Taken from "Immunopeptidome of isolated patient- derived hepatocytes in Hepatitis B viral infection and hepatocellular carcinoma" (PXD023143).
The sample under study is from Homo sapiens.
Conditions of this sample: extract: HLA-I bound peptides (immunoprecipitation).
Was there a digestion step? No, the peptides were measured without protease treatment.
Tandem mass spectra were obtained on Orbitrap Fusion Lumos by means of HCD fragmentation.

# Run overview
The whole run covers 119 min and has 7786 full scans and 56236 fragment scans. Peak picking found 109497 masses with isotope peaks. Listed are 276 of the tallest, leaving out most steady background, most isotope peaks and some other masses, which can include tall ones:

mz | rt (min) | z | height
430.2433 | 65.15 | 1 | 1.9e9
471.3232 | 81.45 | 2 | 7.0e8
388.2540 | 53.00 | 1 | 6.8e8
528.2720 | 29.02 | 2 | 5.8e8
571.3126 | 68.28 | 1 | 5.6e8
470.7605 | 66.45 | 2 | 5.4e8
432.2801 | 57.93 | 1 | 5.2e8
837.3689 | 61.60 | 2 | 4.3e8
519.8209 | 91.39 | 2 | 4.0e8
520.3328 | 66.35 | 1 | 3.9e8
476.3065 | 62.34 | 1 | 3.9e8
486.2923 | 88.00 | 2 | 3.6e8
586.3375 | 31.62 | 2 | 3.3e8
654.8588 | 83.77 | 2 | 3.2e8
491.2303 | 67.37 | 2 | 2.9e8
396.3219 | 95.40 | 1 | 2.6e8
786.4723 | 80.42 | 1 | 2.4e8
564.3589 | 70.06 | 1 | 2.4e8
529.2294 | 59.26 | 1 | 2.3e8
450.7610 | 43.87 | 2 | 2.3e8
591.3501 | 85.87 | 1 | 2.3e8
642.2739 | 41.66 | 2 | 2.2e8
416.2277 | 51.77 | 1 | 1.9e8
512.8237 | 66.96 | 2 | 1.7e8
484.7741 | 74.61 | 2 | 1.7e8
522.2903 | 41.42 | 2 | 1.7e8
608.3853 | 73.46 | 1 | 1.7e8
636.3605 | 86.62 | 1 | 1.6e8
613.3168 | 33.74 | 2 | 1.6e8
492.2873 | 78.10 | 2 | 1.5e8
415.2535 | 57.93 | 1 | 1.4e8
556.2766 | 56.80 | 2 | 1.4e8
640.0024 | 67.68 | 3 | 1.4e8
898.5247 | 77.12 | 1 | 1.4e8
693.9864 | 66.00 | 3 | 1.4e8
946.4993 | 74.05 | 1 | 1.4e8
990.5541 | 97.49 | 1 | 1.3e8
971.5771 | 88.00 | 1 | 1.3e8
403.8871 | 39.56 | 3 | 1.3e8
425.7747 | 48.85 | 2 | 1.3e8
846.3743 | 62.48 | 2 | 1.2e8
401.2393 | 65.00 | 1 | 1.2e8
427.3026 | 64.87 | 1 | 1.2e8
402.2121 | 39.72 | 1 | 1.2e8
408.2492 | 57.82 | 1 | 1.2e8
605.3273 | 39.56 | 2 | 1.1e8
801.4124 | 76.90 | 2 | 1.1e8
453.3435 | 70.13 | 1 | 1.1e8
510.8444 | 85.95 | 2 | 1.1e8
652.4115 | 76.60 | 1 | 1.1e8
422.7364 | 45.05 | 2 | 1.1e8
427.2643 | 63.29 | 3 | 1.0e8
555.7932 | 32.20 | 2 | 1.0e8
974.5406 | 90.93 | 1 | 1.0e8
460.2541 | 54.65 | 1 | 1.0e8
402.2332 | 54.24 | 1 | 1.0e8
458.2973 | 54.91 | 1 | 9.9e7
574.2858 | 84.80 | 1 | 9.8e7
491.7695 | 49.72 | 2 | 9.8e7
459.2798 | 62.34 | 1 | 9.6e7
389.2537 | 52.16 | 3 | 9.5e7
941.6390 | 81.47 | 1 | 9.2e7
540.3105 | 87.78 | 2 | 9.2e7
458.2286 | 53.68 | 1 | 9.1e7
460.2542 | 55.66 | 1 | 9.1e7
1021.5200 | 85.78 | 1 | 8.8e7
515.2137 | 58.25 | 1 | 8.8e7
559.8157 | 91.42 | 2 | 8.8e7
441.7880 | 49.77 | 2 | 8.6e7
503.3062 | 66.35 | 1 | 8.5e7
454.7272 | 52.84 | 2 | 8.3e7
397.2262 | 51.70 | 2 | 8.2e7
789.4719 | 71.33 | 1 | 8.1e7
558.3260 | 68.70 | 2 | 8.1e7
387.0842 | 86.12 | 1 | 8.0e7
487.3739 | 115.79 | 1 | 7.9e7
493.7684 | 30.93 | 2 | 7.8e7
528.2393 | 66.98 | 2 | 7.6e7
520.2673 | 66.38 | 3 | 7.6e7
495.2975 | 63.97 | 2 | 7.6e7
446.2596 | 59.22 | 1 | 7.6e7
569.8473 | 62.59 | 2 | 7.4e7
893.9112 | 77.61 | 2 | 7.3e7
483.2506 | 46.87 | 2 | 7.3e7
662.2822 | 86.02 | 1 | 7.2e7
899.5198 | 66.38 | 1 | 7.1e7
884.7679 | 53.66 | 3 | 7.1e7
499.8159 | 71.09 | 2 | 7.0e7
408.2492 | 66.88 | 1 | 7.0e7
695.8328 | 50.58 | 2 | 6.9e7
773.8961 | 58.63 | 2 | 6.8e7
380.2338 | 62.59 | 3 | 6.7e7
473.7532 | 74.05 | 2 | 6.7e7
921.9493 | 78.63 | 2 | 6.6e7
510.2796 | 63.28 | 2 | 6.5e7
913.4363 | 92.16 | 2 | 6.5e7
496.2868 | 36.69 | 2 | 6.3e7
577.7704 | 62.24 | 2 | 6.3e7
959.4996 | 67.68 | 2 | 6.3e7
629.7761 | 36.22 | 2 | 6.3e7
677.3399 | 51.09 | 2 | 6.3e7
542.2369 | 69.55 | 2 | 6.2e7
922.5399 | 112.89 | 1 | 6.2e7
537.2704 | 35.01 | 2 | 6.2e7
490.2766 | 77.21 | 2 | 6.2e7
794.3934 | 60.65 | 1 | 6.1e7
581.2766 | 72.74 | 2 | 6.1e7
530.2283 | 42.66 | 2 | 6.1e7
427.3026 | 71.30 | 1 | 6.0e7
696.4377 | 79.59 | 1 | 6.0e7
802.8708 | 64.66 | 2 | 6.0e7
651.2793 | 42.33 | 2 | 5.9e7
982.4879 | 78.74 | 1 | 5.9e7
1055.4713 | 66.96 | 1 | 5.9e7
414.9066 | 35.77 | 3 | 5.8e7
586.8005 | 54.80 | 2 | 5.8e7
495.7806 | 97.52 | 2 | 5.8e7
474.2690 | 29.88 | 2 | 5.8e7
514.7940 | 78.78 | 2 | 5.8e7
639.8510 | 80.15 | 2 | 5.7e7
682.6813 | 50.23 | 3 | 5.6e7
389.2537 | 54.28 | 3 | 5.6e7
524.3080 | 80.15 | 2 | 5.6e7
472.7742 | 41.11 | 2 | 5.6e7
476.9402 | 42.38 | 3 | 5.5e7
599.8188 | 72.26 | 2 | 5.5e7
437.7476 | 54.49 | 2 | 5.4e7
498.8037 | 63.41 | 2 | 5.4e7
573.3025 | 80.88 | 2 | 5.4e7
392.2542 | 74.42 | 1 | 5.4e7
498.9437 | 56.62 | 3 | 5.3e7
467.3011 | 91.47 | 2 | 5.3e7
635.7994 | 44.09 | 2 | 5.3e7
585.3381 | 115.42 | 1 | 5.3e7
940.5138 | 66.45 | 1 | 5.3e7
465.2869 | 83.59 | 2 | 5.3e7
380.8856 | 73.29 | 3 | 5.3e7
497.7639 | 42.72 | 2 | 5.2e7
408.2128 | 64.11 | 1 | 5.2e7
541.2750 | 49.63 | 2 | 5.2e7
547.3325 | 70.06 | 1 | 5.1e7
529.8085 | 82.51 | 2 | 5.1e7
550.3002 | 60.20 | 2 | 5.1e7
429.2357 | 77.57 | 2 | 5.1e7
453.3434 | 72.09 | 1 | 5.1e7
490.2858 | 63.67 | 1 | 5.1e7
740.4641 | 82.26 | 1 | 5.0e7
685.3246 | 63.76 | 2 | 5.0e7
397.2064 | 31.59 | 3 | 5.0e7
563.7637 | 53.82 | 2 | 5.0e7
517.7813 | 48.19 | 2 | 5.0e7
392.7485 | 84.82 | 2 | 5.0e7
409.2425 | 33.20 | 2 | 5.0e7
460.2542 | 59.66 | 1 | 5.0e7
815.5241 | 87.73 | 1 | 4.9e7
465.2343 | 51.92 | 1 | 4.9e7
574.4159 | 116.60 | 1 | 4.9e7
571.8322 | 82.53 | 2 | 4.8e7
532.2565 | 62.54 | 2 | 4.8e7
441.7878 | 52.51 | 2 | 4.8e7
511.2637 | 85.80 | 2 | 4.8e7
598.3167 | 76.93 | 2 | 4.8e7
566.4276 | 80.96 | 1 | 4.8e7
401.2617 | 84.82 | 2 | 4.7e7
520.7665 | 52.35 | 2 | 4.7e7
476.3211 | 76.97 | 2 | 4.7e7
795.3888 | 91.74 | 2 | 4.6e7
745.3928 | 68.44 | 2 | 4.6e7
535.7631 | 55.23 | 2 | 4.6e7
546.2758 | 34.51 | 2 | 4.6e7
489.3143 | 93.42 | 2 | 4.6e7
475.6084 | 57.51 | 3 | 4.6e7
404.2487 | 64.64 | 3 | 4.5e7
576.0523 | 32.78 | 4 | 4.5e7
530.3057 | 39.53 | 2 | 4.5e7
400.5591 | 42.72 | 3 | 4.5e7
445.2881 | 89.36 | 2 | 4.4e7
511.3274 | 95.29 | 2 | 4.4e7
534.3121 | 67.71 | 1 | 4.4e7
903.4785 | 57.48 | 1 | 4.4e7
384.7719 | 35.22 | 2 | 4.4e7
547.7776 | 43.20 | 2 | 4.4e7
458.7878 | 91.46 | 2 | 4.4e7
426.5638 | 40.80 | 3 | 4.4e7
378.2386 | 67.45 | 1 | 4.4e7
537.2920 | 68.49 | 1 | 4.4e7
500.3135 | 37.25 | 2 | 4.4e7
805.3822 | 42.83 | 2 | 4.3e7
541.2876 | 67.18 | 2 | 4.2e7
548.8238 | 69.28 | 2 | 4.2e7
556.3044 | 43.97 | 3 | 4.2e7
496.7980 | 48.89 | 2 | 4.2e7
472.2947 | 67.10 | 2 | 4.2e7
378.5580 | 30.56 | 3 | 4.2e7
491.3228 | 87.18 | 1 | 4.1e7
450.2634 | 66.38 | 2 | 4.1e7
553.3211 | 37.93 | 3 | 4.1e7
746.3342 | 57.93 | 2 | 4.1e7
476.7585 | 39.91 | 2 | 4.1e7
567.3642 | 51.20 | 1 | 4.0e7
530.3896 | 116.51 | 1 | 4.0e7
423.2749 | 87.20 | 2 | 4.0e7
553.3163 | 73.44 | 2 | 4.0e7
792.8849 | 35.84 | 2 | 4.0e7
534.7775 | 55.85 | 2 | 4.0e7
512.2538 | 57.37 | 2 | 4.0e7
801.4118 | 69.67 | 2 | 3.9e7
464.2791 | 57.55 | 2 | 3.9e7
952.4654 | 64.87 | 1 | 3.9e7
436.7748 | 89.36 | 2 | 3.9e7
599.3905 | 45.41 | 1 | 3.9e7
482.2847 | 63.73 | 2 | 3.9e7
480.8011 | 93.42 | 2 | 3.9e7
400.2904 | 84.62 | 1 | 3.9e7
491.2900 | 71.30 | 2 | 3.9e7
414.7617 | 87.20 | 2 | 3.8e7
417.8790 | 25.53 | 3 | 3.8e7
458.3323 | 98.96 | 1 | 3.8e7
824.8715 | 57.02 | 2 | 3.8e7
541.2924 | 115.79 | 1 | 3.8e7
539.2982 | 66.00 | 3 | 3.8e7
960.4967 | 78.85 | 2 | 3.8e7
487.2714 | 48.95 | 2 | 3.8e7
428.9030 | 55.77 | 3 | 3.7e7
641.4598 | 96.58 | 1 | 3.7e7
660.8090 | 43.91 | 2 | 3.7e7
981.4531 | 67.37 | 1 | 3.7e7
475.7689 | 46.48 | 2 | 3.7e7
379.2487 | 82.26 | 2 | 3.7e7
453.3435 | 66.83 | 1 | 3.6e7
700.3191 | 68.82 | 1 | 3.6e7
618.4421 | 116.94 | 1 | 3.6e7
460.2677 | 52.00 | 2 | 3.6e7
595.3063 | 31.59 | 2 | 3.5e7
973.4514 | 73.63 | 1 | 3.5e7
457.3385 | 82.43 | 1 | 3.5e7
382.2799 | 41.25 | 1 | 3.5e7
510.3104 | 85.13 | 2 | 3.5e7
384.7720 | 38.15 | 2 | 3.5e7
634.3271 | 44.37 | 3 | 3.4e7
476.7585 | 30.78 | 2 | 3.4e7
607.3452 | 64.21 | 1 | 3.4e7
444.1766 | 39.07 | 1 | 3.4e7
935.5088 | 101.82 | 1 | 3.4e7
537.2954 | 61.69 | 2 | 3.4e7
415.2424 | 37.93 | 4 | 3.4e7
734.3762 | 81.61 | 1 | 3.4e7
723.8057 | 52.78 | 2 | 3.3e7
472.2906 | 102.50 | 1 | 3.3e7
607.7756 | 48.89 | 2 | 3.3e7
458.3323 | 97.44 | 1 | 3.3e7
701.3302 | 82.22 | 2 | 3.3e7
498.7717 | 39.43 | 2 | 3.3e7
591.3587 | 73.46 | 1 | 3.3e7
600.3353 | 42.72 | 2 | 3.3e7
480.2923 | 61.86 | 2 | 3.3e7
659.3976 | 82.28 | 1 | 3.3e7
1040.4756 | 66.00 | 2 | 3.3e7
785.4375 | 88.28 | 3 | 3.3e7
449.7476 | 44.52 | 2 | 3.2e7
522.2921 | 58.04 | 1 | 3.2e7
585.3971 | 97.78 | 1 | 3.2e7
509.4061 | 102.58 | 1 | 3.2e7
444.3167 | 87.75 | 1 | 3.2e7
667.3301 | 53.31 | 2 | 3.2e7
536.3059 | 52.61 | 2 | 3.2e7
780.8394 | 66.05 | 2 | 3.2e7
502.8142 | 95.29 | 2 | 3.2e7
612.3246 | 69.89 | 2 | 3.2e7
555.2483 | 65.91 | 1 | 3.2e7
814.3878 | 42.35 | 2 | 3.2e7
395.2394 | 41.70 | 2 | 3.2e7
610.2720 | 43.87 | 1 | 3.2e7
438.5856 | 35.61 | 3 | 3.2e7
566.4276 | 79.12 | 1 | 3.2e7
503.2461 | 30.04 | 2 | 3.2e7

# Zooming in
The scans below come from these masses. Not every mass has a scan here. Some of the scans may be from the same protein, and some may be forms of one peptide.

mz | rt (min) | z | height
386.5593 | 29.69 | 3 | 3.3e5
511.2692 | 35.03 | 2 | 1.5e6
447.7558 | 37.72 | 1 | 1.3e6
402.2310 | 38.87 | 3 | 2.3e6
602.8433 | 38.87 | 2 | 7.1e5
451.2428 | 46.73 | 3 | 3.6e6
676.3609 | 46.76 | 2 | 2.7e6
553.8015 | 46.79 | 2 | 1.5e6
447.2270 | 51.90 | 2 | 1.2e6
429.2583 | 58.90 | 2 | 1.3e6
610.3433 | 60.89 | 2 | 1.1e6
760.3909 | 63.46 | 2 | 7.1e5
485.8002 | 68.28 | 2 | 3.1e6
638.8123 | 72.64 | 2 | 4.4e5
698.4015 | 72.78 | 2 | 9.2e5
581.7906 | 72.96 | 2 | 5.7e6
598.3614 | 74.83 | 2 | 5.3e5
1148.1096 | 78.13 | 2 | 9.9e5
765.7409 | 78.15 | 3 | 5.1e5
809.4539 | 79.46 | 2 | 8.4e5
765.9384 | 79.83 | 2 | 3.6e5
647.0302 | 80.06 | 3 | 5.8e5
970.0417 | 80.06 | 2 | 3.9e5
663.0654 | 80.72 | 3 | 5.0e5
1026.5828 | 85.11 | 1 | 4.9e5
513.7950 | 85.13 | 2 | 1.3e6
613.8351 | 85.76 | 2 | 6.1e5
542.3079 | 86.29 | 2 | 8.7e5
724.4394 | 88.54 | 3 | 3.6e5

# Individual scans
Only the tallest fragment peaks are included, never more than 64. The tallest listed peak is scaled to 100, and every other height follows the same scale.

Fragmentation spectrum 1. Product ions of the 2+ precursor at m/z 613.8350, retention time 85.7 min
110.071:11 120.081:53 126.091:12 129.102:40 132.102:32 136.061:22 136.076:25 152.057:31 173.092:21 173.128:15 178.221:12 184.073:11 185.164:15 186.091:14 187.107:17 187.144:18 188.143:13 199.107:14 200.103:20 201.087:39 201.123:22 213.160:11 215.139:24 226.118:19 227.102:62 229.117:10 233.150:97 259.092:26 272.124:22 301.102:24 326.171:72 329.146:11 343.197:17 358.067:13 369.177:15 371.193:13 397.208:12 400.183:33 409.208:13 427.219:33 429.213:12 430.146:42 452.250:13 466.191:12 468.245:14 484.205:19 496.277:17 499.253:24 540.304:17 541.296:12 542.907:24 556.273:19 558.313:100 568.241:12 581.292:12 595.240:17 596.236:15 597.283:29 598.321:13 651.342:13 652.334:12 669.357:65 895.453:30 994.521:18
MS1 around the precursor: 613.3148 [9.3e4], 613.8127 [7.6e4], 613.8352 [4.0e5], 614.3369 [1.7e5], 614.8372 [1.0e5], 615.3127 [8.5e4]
Annotated peaks:
y1	132.102
y2	233.150
y5	558.313
b2	201.087
b3	272.124
b4	400.183
b5	499.253
b6	556.273
b7	669.357
b9	895.453
b10	994.521
y2-H2O	215.139
y5-H2O	540.304
b7-H2O	651.342
b7-NH3	652.334
a2	173.092
internal-PEV	326.171
internal-EAQ	329.146
internal-GLPE	397.208
internal-PEVT	427.219
Sequence: AEAQVGLPEVTL
Estimated probability: 0.99
Source protein: Peroxisomal bifunctional enzyme (EHHADH, Q08426)

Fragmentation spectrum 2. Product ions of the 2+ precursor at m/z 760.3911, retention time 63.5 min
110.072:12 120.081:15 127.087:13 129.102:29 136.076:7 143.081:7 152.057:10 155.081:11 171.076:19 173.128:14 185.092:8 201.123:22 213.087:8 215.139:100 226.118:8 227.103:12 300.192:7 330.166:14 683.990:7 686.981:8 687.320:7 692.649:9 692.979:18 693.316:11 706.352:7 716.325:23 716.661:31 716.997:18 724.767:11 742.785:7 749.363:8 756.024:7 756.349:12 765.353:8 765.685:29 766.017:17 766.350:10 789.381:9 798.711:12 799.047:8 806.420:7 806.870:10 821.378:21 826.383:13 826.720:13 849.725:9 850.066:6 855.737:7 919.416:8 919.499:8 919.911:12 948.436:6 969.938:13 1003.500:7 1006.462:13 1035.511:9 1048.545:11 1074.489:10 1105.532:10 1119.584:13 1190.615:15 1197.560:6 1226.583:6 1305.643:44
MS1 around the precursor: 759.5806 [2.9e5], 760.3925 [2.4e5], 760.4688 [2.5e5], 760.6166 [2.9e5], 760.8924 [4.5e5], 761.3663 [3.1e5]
Annotated peaks:
y2	215.139
y3	330.166
y10	1035.511
b2	201.123
b3	300.192
b8	806.420
b9	919.499
b10	1048.545
b11	1119.584
b12	1190.615
b13	1305.643
a2	173.128
imm(H)	110.072
Sequence: SLVANPSHLEAADPV
Estimated probability: 0.99
Source protein: 2-oxoglutarate dehydrogenase complex component E1 (OGDH, Q02218)

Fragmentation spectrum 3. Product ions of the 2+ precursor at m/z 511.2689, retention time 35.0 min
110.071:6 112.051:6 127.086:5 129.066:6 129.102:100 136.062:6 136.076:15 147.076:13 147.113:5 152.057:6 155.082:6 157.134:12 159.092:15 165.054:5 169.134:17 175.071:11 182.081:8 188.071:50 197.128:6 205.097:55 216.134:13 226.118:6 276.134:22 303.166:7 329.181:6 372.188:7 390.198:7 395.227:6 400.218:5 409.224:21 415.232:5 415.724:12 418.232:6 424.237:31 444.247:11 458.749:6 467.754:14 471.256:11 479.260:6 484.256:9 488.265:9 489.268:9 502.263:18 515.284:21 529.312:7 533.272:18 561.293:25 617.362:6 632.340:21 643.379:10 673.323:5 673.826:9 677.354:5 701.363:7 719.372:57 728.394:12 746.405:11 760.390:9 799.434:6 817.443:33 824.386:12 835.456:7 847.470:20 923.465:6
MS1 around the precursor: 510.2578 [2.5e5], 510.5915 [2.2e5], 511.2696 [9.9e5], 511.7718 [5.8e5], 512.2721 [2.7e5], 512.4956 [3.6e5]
Annotated peaks:
y1	205.097
y2	276.134
y4	533.272
y5	632.340
y6	719.372
y7	847.470
y7 2+	424.237
y8 2+	467.754
b2	175.071
b3	303.166
b4	390.198
b5	489.268
b6	617.362
b7	746.405
b8	817.443
b8 2+	409.224
y6-H2O	701.363
y7-H2O 2+	415.232
y7-NH3 2+	415.724
y8-H2O 2+	458.749
b4-H2O	372.188
b5-H2O	471.256
b7-H2O	728.394
b8-H2O	799.434
b8-H2O 2+	400.218
a2	147.076
parent-H2O 2+	502.263
internal-SK	216.134
internal-KEA	329.181
internal-SVKE	444.247
imm(W)	159.092
Sequence: SSKSVKEAW
Estimated probability: 0.99
Source protein: Phosphatidylinositol 4-phosphate 3-kinase C2 domain-containing subunit alpha (PIK3C2A, O00443)

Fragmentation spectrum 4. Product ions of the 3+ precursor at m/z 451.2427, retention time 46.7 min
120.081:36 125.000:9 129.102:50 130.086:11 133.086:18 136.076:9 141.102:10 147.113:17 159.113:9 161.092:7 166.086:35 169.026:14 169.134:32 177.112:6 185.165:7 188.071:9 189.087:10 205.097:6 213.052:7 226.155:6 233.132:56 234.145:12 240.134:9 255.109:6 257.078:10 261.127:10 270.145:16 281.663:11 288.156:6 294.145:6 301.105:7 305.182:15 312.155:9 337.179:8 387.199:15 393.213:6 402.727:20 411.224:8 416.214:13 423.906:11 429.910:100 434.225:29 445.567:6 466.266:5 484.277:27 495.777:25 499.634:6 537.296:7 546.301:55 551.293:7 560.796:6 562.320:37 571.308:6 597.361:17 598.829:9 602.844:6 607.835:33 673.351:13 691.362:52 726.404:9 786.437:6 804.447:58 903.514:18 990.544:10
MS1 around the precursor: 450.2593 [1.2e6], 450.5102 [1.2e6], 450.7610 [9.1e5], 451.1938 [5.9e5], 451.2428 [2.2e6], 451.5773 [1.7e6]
Annotated peaks:
y1	147.113
y2	234.145
y3	305.182
y4	434.225
y5	562.320
y5 2+	281.663
y6	691.362
y7	804.447
y7 2+	402.727
y8	903.514
y9	990.544
y9 2+	495.777
y10 2+	546.301
y11 2+	602.844
b2	261.127
y1-H2O	129.102
y1-NH3	130.086
y3-NH3	288.156
y4-H2O	416.214
y6-H2O	673.351
y6-H2O 2+	337.179
y7-H2O	786.437
y10-H2O 2+	537.296
b5-CH4SO	484.277
b6-CH4SO	597.361
b7-CH4SO	726.404
a2	233.132
parent-CH4SO 3+	429.910
parent-NH3 3+	445.567
internal-TS-CO	161.092
internal-TS	189.087
Sequence: M[+15.9949]ITSVLEKEASK
Estimated probability: 0.99
Source protein: Peroxisomal bifunctional enzyme (EHHADH, Q08426)

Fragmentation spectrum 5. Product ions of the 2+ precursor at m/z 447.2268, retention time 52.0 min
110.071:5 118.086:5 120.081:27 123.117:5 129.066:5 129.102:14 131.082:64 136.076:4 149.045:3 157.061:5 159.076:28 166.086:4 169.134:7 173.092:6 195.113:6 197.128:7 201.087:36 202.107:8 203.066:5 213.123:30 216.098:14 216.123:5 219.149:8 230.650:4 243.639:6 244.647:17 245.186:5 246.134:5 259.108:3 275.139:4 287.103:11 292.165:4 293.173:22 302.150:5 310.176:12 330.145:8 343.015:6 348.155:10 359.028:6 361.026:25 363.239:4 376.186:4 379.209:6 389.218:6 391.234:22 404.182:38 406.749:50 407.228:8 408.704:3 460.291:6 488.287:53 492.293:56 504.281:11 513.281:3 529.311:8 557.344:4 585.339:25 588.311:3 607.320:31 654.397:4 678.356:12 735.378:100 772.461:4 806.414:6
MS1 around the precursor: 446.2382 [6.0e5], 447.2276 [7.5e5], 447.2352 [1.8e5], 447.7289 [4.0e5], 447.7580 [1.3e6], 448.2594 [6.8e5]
Annotated peaks:
y1	166.086
y3	379.209
y4	492.293
y5	607.320
y6	678.356
y7	735.378
y8	806.414
b2	159.076
b3	216.098
a2	131.082
imm(F)	120.081
Sequence: SAGADIRGF
Estimated probability: 0.99
Source protein: Peroxisomal bifunctional enzyme (EHHADH, Q08426)

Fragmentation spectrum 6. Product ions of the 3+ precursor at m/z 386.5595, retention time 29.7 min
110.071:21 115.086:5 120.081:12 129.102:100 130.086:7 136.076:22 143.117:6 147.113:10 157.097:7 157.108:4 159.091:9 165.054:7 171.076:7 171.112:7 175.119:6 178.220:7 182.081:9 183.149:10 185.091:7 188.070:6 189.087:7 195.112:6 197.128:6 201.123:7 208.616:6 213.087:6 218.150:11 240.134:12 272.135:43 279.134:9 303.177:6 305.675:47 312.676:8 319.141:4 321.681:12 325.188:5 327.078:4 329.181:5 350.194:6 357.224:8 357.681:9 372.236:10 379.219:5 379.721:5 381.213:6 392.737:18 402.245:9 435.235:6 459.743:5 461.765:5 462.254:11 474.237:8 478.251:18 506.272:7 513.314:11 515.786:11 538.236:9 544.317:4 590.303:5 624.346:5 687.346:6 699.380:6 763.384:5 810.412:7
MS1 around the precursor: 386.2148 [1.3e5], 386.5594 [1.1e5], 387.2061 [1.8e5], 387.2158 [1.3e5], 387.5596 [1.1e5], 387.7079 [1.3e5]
Annotated peaks:
y2	218.150
b2	272.135
b4	513.314
b5 2+	321.681
b6	699.380
b6 2+	350.194
y2-NH3	201.123
y3-NH3	329.181
b5-H2O	624.346
b5-H2O 2+	312.676
b8-NH3 2+	462.254
a3	357.224
Sequence: RDIKEGLQKA
Estimated probability: 0.90
Source protein: Peroxisomal bifunctional enzyme (EHHADH, Q08426)

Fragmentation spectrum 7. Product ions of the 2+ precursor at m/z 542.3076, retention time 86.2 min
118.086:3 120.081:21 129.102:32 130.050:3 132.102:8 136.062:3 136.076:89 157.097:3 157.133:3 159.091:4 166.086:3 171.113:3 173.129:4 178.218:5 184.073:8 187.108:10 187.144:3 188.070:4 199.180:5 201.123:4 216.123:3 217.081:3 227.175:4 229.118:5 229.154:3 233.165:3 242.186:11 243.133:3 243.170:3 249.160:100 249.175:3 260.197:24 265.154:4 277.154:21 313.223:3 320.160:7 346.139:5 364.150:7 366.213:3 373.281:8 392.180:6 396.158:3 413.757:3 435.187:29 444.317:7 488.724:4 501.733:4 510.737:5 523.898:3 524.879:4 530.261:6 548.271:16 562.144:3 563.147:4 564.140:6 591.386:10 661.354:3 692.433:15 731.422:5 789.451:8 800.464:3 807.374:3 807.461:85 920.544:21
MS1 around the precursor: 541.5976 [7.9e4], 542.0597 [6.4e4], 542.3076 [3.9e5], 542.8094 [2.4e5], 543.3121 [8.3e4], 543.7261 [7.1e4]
Annotated peaks:
y1	132.102
y2	260.197
y3	373.281
y4	444.317
y5	591.386
y6	692.433
y7	807.461
y8	920.544
b2	277.154
b3	392.180
y2-H2O	242.186
y2-NH3	243.170
y7-H2O	789.451
a2	249.160
internal-LD-CO	201.123
internal-DT	217.081
internal-LD	229.118
internal-ALK	313.223
internal-TFA	320.160
internal-DTF-H2O	346.139
internal-DTF	364.150
internal-DTFA	435.187
imm(F)	120.081
imm(Y)	136.076
Sequence: YLDTFALKL
Estimated probability: 0.99
Source protein: Sorting nexin-30 (SNX30, Q5VWJ9)

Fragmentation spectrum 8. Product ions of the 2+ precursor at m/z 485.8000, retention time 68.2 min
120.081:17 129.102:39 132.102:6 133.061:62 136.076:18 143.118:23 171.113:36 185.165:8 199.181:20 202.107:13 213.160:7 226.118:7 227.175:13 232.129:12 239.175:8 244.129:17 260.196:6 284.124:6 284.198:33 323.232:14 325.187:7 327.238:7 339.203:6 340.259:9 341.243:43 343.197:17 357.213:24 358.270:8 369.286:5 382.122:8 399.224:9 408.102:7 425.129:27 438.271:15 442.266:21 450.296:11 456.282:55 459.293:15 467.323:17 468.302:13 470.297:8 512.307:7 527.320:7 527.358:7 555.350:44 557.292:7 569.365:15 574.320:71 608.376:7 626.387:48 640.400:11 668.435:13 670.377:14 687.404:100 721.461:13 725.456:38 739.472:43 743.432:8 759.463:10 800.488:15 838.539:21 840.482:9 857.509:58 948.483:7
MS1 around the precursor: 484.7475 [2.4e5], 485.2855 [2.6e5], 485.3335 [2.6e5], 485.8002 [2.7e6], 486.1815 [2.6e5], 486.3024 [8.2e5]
Annotated peaks:
y1	133.061
y2	232.129
y4	459.293
y5	574.320
y6	687.404
y7	800.488
y8	857.509
b2	171.113
b3	284.198
b5	512.307
b6	640.400
b7	739.472
b8	838.539
y4-NH3	442.266
y5-NH3	557.292
y6-NH3	670.377
y8-NH3	840.482
b7-H2O	721.461
a2	143.118
internal-IL-CO	199.181
internal-IL	227.175
internal-DK	244.129
internal-KVV	327.238
internal-DKV	343.197
internal-LDK	357.213
internal-GILD	399.224
internal-LDKV	456.282
internal-ILDK	470.297
Sequence: LGILDKVVN
Estimated probability: 0.99
Source protein: Peroxisomal bifunctional enzyme (EHHADH, Q08426)

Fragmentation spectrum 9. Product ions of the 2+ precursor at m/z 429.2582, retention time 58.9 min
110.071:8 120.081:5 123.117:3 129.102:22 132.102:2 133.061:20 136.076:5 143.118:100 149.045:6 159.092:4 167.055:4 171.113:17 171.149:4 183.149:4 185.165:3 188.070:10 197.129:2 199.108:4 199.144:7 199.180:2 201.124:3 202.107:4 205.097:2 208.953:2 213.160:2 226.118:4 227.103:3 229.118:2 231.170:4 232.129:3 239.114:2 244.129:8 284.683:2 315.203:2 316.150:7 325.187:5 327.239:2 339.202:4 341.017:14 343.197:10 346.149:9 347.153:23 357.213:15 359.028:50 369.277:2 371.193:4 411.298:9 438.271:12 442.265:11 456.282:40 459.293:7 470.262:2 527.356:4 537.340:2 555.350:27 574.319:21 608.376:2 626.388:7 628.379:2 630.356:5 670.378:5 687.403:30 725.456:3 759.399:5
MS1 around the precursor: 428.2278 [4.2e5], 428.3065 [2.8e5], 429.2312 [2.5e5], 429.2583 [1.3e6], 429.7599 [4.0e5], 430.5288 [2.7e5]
Relative to scan 8, this peptide measures about 113.08 Da lighter. Recurring here: that scan's y1, y2, y4, y5 and y6. Shifted by that mass: scan 8's b3 to 171.113 (b2 here), b7 to 626.388 (b6 here), b8 to 725.456 (b7 here).
Annotated peaks:
y1	133.061
y2	232.129
y4	459.293
y5	574.319
y6	687.403
b2	171.113
b6	626.388
b7	725.456
y4-NH3	442.265
y6-NH3	670.378
b6-H2O	608.376
a2	143.118
internal-KVV	327.239
internal-DKV	343.197
internal-LDK	357.213
internal-LDKV	456.282
Sequence: GILDKVVN
Estimated probability: 0.99
Source protein: Peroxisomal bifunctional enzyme (EHHADH, Q08426)

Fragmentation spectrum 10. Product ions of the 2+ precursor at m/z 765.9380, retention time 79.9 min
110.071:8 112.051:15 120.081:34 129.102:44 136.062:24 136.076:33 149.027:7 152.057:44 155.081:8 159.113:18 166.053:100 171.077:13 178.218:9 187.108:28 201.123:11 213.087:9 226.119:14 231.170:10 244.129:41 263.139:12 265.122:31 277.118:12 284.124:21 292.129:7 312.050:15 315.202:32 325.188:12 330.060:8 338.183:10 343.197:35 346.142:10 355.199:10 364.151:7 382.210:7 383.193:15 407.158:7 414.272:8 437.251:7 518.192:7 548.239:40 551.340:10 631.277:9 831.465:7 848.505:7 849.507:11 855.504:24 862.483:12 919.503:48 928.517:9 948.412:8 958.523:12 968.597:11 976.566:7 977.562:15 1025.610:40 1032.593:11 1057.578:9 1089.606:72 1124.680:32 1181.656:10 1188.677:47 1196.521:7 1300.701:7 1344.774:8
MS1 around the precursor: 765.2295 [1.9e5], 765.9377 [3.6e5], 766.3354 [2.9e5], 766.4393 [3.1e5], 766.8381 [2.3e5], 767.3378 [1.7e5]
Annotated peaks:
y2	231.170
y8	862.483
y9	919.503
y10	1032.593
y11	1089.606
y12	1188.677
y14	1344.774
b2	187.108
b3	244.129
b4	343.197
b14	1300.701
y9-CH4SO	855.504
y11-CH4SO	1025.610
y12-CH4SO	1124.680
b3-H2O	226.119
b4-H2O	325.188
a2	159.113
a4	315.202
Sequence: SVGVVGLGTM[+15.9949]GRGIVI
Estimated probability: 0.99
Source protein: Peroxisomal bifunctional enzyme (EHHADH, Q08426)

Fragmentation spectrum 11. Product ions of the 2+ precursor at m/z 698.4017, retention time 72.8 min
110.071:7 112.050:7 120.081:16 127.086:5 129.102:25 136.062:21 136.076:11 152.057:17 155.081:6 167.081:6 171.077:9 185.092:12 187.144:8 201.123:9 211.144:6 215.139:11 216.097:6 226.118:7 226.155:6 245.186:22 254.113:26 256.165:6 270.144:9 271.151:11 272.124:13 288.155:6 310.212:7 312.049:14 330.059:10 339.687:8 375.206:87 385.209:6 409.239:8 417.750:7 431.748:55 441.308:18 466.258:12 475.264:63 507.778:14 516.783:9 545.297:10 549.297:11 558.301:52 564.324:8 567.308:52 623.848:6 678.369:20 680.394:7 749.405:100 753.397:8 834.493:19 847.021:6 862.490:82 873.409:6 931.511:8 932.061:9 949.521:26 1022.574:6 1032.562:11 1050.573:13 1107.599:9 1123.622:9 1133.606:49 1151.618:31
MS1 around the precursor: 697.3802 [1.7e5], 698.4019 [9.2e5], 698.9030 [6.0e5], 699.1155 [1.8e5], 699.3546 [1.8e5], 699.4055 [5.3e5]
Annotated peaks:
y2	245.186
b2	271.151
b5	564.324
b6	678.369
b6 2+	339.687
b7	749.405
b7 2+	375.206
b8	862.490
b8 2+	431.748
b9	949.521
b9 2+	475.264
b10	1050.573
b11	1151.618
b9-H2O	931.511
b9-H2O 2+	466.258
b10-H2O	1032.562
b10-H2O 2+	516.783
b11-H2O	1133.606
b11-H2O 2+	567.308
b12-H2O 2+	623.848
a8	834.493
a10	1022.574
a11	1123.622
internal-TL-CO	187.144
internal-IS	201.123
internal-TL	215.139
Sequence: RNPPVNAISTTLL
Estimated probability: 0.99
Source protein: Peroxisomal bifunctional enzyme (EHHADH, Q08426)

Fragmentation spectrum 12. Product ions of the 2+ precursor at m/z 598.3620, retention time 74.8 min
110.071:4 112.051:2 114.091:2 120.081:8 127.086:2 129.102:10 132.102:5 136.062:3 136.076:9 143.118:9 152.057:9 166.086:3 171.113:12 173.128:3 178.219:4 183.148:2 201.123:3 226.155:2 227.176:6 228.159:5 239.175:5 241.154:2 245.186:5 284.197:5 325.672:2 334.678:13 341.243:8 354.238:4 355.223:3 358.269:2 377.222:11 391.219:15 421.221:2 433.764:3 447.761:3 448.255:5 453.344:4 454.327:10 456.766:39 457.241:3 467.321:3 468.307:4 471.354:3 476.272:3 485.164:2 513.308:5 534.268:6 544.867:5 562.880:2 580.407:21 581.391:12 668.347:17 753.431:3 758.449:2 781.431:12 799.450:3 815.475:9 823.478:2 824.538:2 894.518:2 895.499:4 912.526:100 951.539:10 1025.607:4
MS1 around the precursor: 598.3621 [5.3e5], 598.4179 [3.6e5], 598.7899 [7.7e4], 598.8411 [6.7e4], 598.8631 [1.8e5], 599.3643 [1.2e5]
Annotated peaks:
y1	132.102
y2	245.186
y7	758.449
y8	815.475
y9	912.526
y9 2+	456.766
y10	1025.607
y10 2+	513.308
b2	171.113
b3	284.197
b9	823.478
b10	951.539
b10 2+	476.272
y1-H2O	114.091
y2-H2O	227.176
y9-H2O	894.518
y9-NH3	895.499
y9-H2O 2+	447.761
y9-NH3 2+	448.255
a2	143.118
Sequence: GLLPGARGTQLL
Estimated probability: 0.99
Source protein: Peroxisomal bifunctional enzyme (EHHADH, Q08426)

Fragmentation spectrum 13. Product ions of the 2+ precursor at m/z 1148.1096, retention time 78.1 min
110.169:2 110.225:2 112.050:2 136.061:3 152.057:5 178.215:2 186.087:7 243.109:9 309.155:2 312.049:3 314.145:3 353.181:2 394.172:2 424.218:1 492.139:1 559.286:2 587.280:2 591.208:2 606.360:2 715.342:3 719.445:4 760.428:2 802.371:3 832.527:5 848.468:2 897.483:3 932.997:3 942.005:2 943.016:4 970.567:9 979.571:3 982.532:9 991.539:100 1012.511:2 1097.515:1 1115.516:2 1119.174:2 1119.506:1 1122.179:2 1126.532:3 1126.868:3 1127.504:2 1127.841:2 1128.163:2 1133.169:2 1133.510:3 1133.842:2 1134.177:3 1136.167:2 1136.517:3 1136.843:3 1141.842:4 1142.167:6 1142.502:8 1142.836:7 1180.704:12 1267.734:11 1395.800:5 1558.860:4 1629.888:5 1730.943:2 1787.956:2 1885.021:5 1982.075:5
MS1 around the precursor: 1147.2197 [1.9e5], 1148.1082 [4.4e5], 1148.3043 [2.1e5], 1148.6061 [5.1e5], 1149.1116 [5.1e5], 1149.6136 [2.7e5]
Annotated peaks:
y8	760.428
y10	970.567
y12	1180.704
y13	1267.734
y14	1395.800
y15	1558.860
y16	1629.888
y17	1730.943
y18	1787.956
y19	1885.021
y19 2+	943.016
y20	1982.075
y20 2+	991.539
b2	186.087
b3	243.109
b4	314.145
b12	1115.516
y20-H2O 2+	982.532
b5-NH3	394.172
internal-PPGT	353.181
internal-PPGTA	424.218
internal-PPGTAY	587.280
Sequence: NAGAPPGTAYQSPLPLSRGSLAAV
Estimated probability: 0.99
Source protein: 2-oxoglutarate dehydrogenase complex component E1 (OGDH, Q02218)

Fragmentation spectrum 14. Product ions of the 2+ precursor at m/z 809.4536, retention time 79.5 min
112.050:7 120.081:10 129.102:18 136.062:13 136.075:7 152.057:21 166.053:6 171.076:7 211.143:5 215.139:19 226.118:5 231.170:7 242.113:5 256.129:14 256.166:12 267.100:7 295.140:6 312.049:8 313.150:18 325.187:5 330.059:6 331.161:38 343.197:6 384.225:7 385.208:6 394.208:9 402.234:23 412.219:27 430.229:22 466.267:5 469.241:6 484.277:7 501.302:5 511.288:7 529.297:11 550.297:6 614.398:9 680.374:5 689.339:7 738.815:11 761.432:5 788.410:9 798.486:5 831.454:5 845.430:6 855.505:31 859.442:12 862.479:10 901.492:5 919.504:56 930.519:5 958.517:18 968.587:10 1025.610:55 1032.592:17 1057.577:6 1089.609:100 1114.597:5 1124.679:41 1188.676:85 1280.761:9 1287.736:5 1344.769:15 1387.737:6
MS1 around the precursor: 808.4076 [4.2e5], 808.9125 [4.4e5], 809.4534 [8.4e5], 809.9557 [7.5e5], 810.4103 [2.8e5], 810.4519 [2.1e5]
Against scan 10, the neutral mass is about 87.03 Da heavier. Shared peaks include that scan's y2, y8, y9, y10, y11, y12 and y14. Moved by the same mass: that scan's b3 to 331.161 (b4 here), b4 to 430.229 (b5 here), b14 to 1387.737 (b15 here).
Annotated peaks:
y2	231.170
y6	614.398
y7	761.432
y8	862.479
y9	919.504
y10	1032.592
y11	1089.609
y12	1188.676
y13	1287.736
y14	1344.769
b4	331.161
b5	430.229
b6	529.297
b15	1387.737
y8-CH4SO	798.486
y9-CH4SO	855.505
y9-H2O	901.492
y10-CH4SO	968.587
y11-CH4SO	1025.610
y12-CH4SO	1124.679
y14-CH4SO	1280.761
b3-H2O	256.129
b4-H2O	313.150
b5-H2O	412.219
b6-H2O	511.288
a5	402.234
a6	501.302
internal-VGV	256.166
internal-SVGV	343.197
Sequence: SSVGVVGLGTM[+15.9949]GRGIVI
Estimated probability: 0.99
Source protein: Peroxisomal bifunctional enzyme (EHHADH, Q08426)

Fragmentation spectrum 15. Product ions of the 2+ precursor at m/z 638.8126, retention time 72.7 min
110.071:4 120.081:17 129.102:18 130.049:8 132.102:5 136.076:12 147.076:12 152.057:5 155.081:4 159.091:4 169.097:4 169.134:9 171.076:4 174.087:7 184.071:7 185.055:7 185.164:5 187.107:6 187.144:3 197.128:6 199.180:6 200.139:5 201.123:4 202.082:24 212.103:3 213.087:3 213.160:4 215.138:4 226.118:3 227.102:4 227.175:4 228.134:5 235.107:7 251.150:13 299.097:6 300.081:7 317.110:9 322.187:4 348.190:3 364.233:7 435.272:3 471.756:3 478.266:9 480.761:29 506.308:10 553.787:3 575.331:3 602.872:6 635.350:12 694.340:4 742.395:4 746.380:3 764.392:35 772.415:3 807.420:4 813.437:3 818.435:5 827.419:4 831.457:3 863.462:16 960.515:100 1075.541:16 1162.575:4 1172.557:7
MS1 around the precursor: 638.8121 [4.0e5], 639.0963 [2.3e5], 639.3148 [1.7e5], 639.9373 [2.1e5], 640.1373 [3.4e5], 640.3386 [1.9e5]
Annotated peaks:
y2	322.187
y3	435.272
y4	506.308
y5	635.350
y6	764.392
y7	863.462
y8	960.515
y8 2+	480.761
y9	1075.541
y10	1162.575
b2	202.082
b3	317.110
y6-H2O	746.380
y8-H2O 2+	471.756
b2-H2O	184.071
b2-NH3	185.055
b3-H2O	299.097
b3-NH3	300.081
a2	174.087
internal-PV-CO	169.134
internal-PV	197.128
internal-DP	213.087
imm(F)	120.081
Sequence: NSDPVEEAIRF
Estimated probability: 0.99
Source protein: Peroxisomal bifunctional enzyme (EHHADH, Q08426)

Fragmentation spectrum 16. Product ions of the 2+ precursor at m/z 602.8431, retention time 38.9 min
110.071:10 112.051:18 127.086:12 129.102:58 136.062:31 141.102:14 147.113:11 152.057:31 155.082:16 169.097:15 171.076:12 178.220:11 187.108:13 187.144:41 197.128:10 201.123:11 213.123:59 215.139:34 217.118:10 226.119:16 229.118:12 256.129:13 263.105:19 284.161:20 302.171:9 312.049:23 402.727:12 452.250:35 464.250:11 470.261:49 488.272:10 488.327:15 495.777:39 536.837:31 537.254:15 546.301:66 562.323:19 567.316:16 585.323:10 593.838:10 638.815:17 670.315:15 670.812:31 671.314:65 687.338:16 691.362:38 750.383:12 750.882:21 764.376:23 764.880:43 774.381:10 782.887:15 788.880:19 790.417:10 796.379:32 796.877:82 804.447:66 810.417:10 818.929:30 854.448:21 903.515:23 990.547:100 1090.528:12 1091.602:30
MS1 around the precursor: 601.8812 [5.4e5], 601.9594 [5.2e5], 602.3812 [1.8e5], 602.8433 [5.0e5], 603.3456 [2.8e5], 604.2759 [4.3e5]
Compared with scan 4, the neutral mass is about 147.03 Da lighter. Recurring here: that scan's y5, y6, y7, y7 2+, y8, y9, y9 2+ and y10 2+.
Annotated peaks:
y1	147.113
y5	562.323
y6	691.362
y7	804.447
y7 2+	402.727
y8	903.515
y9	990.547
y9 2+	495.777
y10	1091.602
y10 2+	546.301
b2	215.139
b3	302.171
y1-H2O	129.102
y2-NH3	217.118
b2-H2O	197.128
b3-H2O	284.161
a2	187.144
parent-H2O 2+	593.838
Sequence: ITSVLEKEASK
Estimated probability: 0.99
Source protein: Peroxisomal bifunctional enzyme (EHHADH, Q08426)

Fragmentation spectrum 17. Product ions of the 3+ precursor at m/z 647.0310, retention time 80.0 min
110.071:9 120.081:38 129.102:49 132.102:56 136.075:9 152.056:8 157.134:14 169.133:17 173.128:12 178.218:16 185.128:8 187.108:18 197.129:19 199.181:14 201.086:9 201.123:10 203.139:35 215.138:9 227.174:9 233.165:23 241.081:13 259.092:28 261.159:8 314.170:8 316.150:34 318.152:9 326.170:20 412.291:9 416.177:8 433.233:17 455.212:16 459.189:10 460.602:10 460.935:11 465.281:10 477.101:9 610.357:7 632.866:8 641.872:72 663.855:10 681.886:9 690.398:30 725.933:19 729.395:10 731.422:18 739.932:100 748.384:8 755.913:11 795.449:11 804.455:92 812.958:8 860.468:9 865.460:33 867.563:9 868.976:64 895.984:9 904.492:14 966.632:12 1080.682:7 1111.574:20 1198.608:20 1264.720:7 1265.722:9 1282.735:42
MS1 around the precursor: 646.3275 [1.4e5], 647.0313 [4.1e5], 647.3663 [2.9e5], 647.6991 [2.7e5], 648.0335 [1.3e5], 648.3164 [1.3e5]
Annotated peaks:
y1	132.102
y2	203.139
b4	412.291
b8	867.563
b9	966.632
b10	1080.682
b12	1282.735
b12 2+	641.872
b13 2+	690.398
b14 2+	739.932
b15 2+	804.455
b16 2+	868.976
b17 2+	904.492
y2-H2O	185.128
y3-H2O	314.170
b12-H2O	1264.720
b12-H2O 2+	632.866
b13-NH3 2+	681.886
b14-NH3 2+	731.422
b15-H2O 2+	795.449
b16-NH3 2+	860.468
b17-NH3 2+	895.984
internal-PV-CO	169.133
internal-PV	197.129
internal-IL-CO	199.181
internal-EA	201.086
internal-IL	227.174
internal-EE-H2O	241.081
internal-EE	259.092
internal-PVE	326.170
internal-VNSD	416.177
internal-PVEE	455.212
b12-H2O iso1	1265.722
Sequence: KLGILDKVVNSDPVEEAI
Estimated probability: 0.99
Source protein: Peroxisomal bifunctional enzyme (EHHADH, Q08426)

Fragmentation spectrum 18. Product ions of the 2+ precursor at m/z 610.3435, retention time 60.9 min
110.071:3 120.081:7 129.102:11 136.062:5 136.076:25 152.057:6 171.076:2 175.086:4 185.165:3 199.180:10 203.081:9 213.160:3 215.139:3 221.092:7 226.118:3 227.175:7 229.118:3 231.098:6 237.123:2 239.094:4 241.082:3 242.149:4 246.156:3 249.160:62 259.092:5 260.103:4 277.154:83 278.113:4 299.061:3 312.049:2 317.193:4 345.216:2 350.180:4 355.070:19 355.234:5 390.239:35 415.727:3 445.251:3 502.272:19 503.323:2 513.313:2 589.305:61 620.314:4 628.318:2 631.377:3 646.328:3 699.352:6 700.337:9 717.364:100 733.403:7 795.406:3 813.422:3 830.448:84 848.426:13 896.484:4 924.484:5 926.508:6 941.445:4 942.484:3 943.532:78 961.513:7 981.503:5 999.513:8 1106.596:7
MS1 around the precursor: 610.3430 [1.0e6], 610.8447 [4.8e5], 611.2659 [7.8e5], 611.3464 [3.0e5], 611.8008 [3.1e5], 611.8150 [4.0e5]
Annotated peaks:
y2	246.156
y3	317.193
y4	445.251
y5	502.272
y6	589.305
y7	717.364
y8	830.448
y8 2+	415.727
y9	943.532
y10	1106.596
b2	277.154
b3	390.239
b4	503.323
b5	631.377
y7-H2O	699.352
y7-NH3	700.337
y7-H2O 2+	350.180
y8-NH3	813.422
y9-NH3	926.508
a2	249.160
internal-LL-CO	199.180
internal-LL	227.175
internal-LQ	242.149
internal-LLQ	355.234
imm(Y)	136.076
Sequence: LYLLQSGQARA
Estimated probability: 0.99
Source protein: Peroxisomal bifunctional enzyme (EHHADH, Q08426)

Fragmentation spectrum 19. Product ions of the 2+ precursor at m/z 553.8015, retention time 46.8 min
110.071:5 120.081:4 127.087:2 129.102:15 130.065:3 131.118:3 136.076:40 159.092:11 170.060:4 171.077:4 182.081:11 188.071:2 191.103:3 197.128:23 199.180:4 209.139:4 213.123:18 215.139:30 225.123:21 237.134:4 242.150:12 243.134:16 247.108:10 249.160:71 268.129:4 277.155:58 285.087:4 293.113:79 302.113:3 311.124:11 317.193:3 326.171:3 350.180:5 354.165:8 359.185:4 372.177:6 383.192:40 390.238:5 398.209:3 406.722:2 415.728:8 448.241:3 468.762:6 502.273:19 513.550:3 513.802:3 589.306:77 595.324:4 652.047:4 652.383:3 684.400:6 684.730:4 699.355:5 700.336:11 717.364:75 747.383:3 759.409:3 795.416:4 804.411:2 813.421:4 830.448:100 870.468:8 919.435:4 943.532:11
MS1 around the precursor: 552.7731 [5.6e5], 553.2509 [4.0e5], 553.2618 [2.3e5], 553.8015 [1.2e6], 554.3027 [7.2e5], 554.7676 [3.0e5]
Relative to scan 18, this peptide measures about 113.08 Da lighter. The peaks in common include scan 18's y3, y5, y6, y7, y8, y8 2+ and y9. Shifted by that mass: scan 18's b3 to 277.155 (b2 here), b4 to 390.238 (b3 here).
Annotated peaks:
y3	317.193
y5	502.273
y6	589.306
y7	717.364
y7 2+	359.185
y8	830.448
y8 2+	415.728
y9	943.532
b2	277.155
b3	390.238
y7-H2O	699.355
y7-NH3	700.336
y7-H2O 2+	350.180
y8-NH3	813.421
y8-H2O 2+	406.722
a2	249.160
internal-LQ	242.150
imm(Y)	136.076
Sequence: YLLQSGQARA
Estimated probability: 0.99
Source protein: Peroxisomal bifunctional enzyme (EHHADH, Q08426)

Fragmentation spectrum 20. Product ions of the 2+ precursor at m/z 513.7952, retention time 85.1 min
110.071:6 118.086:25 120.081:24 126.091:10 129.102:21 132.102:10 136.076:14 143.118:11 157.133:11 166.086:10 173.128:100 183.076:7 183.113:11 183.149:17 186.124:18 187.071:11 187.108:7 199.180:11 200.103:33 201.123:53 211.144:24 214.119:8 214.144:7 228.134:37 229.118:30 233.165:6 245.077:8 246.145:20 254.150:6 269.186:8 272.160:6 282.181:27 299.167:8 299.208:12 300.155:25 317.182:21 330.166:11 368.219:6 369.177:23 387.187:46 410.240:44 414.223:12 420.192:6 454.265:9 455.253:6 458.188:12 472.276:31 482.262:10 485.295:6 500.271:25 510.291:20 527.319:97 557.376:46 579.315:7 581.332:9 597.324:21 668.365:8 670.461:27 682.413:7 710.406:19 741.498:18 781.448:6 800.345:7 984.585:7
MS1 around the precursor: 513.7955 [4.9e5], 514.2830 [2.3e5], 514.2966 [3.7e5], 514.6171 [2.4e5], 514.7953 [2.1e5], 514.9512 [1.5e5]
Annotated peaks:
y1	118.086
y2	246.145
y3	317.182
y5	527.319
b2	201.123
b3	330.166
b4	387.187
b5	500.271
b6	597.324
b7	710.406
b8	781.448
y2-H2O	228.134
y2-NH3	229.118
y3-NH3	300.155
y5-NH3	510.291
b2-H2O	183.113
b4-H2O	369.177
b5-H2O	482.262
b6-H2O	579.315
a2	173.128
a5	472.276
a7	682.413
internal-IP-CO	183.149
internal-EG	187.071
internal-AQ	200.103
internal-IP	211.144
internal-PLA	282.181
internal-PLAQ	410.240
Sequence: SLEGIPLAQV
Estimated probability: 0.99
Source protein: Probable E3 ubiquitin-protein ligase HERC3 (HERC3, Q15034) (or a close relative)

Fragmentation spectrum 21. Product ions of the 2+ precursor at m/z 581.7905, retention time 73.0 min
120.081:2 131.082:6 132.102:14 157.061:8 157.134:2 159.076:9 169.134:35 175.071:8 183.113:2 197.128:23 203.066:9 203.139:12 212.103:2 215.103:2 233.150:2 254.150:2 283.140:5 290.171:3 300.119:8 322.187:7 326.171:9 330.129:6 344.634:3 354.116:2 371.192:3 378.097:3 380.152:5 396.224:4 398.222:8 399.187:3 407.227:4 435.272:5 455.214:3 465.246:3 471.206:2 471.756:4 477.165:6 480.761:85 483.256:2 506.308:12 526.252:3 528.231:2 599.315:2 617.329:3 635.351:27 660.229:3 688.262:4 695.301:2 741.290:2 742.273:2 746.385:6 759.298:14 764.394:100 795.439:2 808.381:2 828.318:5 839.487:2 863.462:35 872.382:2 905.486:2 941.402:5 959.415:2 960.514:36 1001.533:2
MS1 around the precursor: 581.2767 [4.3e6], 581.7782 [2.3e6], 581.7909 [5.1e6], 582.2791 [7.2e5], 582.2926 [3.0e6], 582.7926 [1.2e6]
Relative to scan 15, this peptide measures about 114.04 Da lighter. The peaks in common include that scan's y2, y3, y4, y5, y6, y7, y8 and y8 2+. Moved by the same mass: that scan's b3 to 203.066 (b2 here).
Annotated peaks:
y2	322.187
y3	435.272
y4	506.308
y5	635.351
y6	764.394
y7	863.462
y8	960.514
y8 2+	480.761
b2	203.066
b3	300.119
b4	399.187
b5	528.231
y6-H2O	746.385
y8-H2O 2+	471.756
a2	175.071
a4	371.192
internal-PV-CO	169.134
internal-PV	197.128
internal-PVE	326.171
internal-PVEE	455.214
internal-PVEEA	526.252
imm(F)	120.081
Sequence: SDPVEEAIRF
Estimated probability: 0.99
Source protein: Peroxisomal bifunctional enzyme (EHHADH, Q08426)
Another precursor seems to contribute: VDDM[+15.9949]PNALSAL (2+, m/z 581.28): y1 132.102, y2 203.139, b2 215.103, y3 290.171, b3 330.129, b4 477.165, b6 688.262, b7 759.298, b8 872.382, b9 959.415

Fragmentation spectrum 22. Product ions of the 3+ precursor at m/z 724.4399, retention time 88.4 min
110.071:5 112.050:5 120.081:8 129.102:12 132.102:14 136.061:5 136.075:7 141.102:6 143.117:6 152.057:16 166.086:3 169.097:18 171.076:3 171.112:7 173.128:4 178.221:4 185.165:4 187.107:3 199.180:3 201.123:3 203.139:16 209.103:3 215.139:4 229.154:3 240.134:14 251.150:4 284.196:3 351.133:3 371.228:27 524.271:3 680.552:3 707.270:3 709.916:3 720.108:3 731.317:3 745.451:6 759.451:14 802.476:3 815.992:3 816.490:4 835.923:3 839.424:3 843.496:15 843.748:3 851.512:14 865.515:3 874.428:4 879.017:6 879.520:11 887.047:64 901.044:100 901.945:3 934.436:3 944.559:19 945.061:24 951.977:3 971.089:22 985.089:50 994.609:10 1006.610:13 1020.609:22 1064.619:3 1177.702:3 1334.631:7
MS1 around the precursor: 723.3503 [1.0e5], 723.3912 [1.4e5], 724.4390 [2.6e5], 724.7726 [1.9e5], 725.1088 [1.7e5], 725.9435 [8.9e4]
Relative to scan 12, the neutral mass is about 975.59 Da heavier. The peaks in common include that scan's b2, b3 and y1. Shifted by that mass, divided by the ion's charge: that scan's y9 2+ to 944.559 (y19 2+ here).
Annotated peaks:
y1	132.102
y2	203.139
y4	371.228
y10	994.609
y19 2+	944.559
b2	171.112
b3	284.196
b11	1064.619
b12	1177.702
b17 2+	851.512
b18 2+	901.044
b20 2+	985.089
b21 2+	1020.609
a2	143.117
internal-PA-CO	141.102
internal-PA	169.097
internal-LT	215.139
internal-PAA	240.134
y19 2+ iso1	945.061
Sequence: GLLPGARGTQLLPRLTGVPAAL
Estimated probability: 0.90
Source protein: Peroxisomal bifunctional enzyme (EHHADH, Q08426)

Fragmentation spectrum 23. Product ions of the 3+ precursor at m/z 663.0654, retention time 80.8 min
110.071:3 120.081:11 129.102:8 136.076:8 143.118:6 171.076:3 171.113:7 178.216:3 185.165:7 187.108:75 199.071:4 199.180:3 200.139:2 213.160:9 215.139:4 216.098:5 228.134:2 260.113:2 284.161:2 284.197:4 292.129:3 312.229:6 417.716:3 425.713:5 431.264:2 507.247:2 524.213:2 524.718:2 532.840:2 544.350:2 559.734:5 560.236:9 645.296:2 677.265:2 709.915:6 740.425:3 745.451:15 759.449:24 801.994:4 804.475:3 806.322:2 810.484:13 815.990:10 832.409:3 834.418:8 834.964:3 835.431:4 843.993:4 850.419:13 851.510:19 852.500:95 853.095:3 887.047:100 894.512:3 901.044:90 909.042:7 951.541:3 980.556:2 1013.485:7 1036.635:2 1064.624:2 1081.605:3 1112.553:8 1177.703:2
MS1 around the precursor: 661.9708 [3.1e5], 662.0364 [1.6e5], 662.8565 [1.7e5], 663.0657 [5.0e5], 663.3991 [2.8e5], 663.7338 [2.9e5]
Relative to scan 22, the neutral mass is about 184.12 Da lighter. Recurring here: scan 22's b2, b3, b11, b12, b17 2+ and b18 2+. Moved by the same mass, divided by the ion's charge: scan 22's y4 to 187.108 (y2 here), y10 to 810.484 (y8 here), y19 2+ to 852.500 (y17 2+ here).
Annotated peaks:
y2	187.108
y8	810.484
y17 2+	852.500
y18 2+	909.042
b2	171.113
b3	284.197
b10	951.541
b11	1064.624
b12	1177.703
b17 2+	851.510
b18 2+	901.044
y17-NH3 2+	843.993
a2	143.118
internal-LT	215.139
Sequence: GLLPGARGTQLLPRLTGVPA
Estimated probability: 0.90
Source protein: Peroxisomal bifunctional enzyme (EHHADH, Q08426)

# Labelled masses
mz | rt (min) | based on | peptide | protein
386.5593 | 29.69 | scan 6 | RDIKEGLQKA | EHHADH
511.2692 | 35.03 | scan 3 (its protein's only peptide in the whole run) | SSKSVKEAW | PIK3C2A (rests on one peptide)
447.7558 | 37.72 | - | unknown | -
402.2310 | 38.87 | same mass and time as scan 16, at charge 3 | ITSVLEKEASK | EHHADH
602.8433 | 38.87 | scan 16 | ITSVLEKEASK | EHHADH
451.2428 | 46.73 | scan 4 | M[+15.9949]ITSVLEKEASK | EHHADH
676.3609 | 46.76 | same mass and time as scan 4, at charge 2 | M[+15.9949]ITSVLEKEASK | EHHADH
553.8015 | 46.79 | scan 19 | YLLQSGQARA | EHHADH
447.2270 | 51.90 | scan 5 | SAGADIRGF | EHHADH
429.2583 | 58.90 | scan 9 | GILDKVVN | EHHADH
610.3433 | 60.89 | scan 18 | LYLLQSGQARA | EHHADH
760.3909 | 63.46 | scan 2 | SLVANPSHLEAADPV | OGDH
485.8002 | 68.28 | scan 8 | LGILDKVVN | EHHADH
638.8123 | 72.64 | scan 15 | NSDPVEEAIRF | EHHADH
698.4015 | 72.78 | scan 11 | RNPPVNAISTTLL | EHHADH
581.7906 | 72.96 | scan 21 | SDPVEEAIRF | EHHADH
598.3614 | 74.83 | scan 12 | GLLPGARGTQLL | EHHADH
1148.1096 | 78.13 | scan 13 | NAGAPPGTAYQSPLPLSRGSLAAV | OGDH
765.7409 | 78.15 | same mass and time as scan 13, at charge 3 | NAGAPPGTAYQSPLPLSRGSLAAV | OGDH
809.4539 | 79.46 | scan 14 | SSVGVVGLGTM[+15.9949]GRGIVI | EHHADH
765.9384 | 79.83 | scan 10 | SVGVVGLGTM[+15.9949]GRGIVI | EHHADH
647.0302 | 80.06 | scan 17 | KLGILDKVVNSDPVEEAI | EHHADH
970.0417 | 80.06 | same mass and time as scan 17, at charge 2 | KLGILDKVVNSDPVEEAI | EHHADH
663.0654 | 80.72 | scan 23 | GLLPGARGTQLLPRLTGVPA | EHHADH
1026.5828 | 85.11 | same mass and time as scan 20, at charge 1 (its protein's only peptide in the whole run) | SLEGIPLAQV | HERC3 (or a close relative) (rests on one peptide)
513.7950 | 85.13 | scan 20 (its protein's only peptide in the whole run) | SLEGIPLAQV | HERC3 (or a close relative) (rests on one peptide)
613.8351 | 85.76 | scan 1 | AEAQVGLPEVTL | EHHADH
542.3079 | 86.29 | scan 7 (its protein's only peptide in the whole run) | YLDTFALKL | SNX30 (rests on one peptide)
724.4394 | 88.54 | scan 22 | GLLPGARGTQLLPRLTGVPAAL | EHHADH

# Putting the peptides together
- Scans 1, 4, 5, 6, 8, 9, 10, 11, 12, 14, 15, 16, 17, 18, 19, 21, 22 and 23: 18 peptides of Peroxisomal bifunctional enzyme (EHHADH, Q08426). These scans cover residues 17-39, 58-66, 116-149, 165-184, 257-267, 298-314 and 339-350 of its 723 residues.
- Scans 2 and 13: 2 peptides of 2-oxoglutarate dehydrogenase complex component E1 (OGDH, Q02218). These scans cover residues 84-107 and 369-383 of its 1023 residues.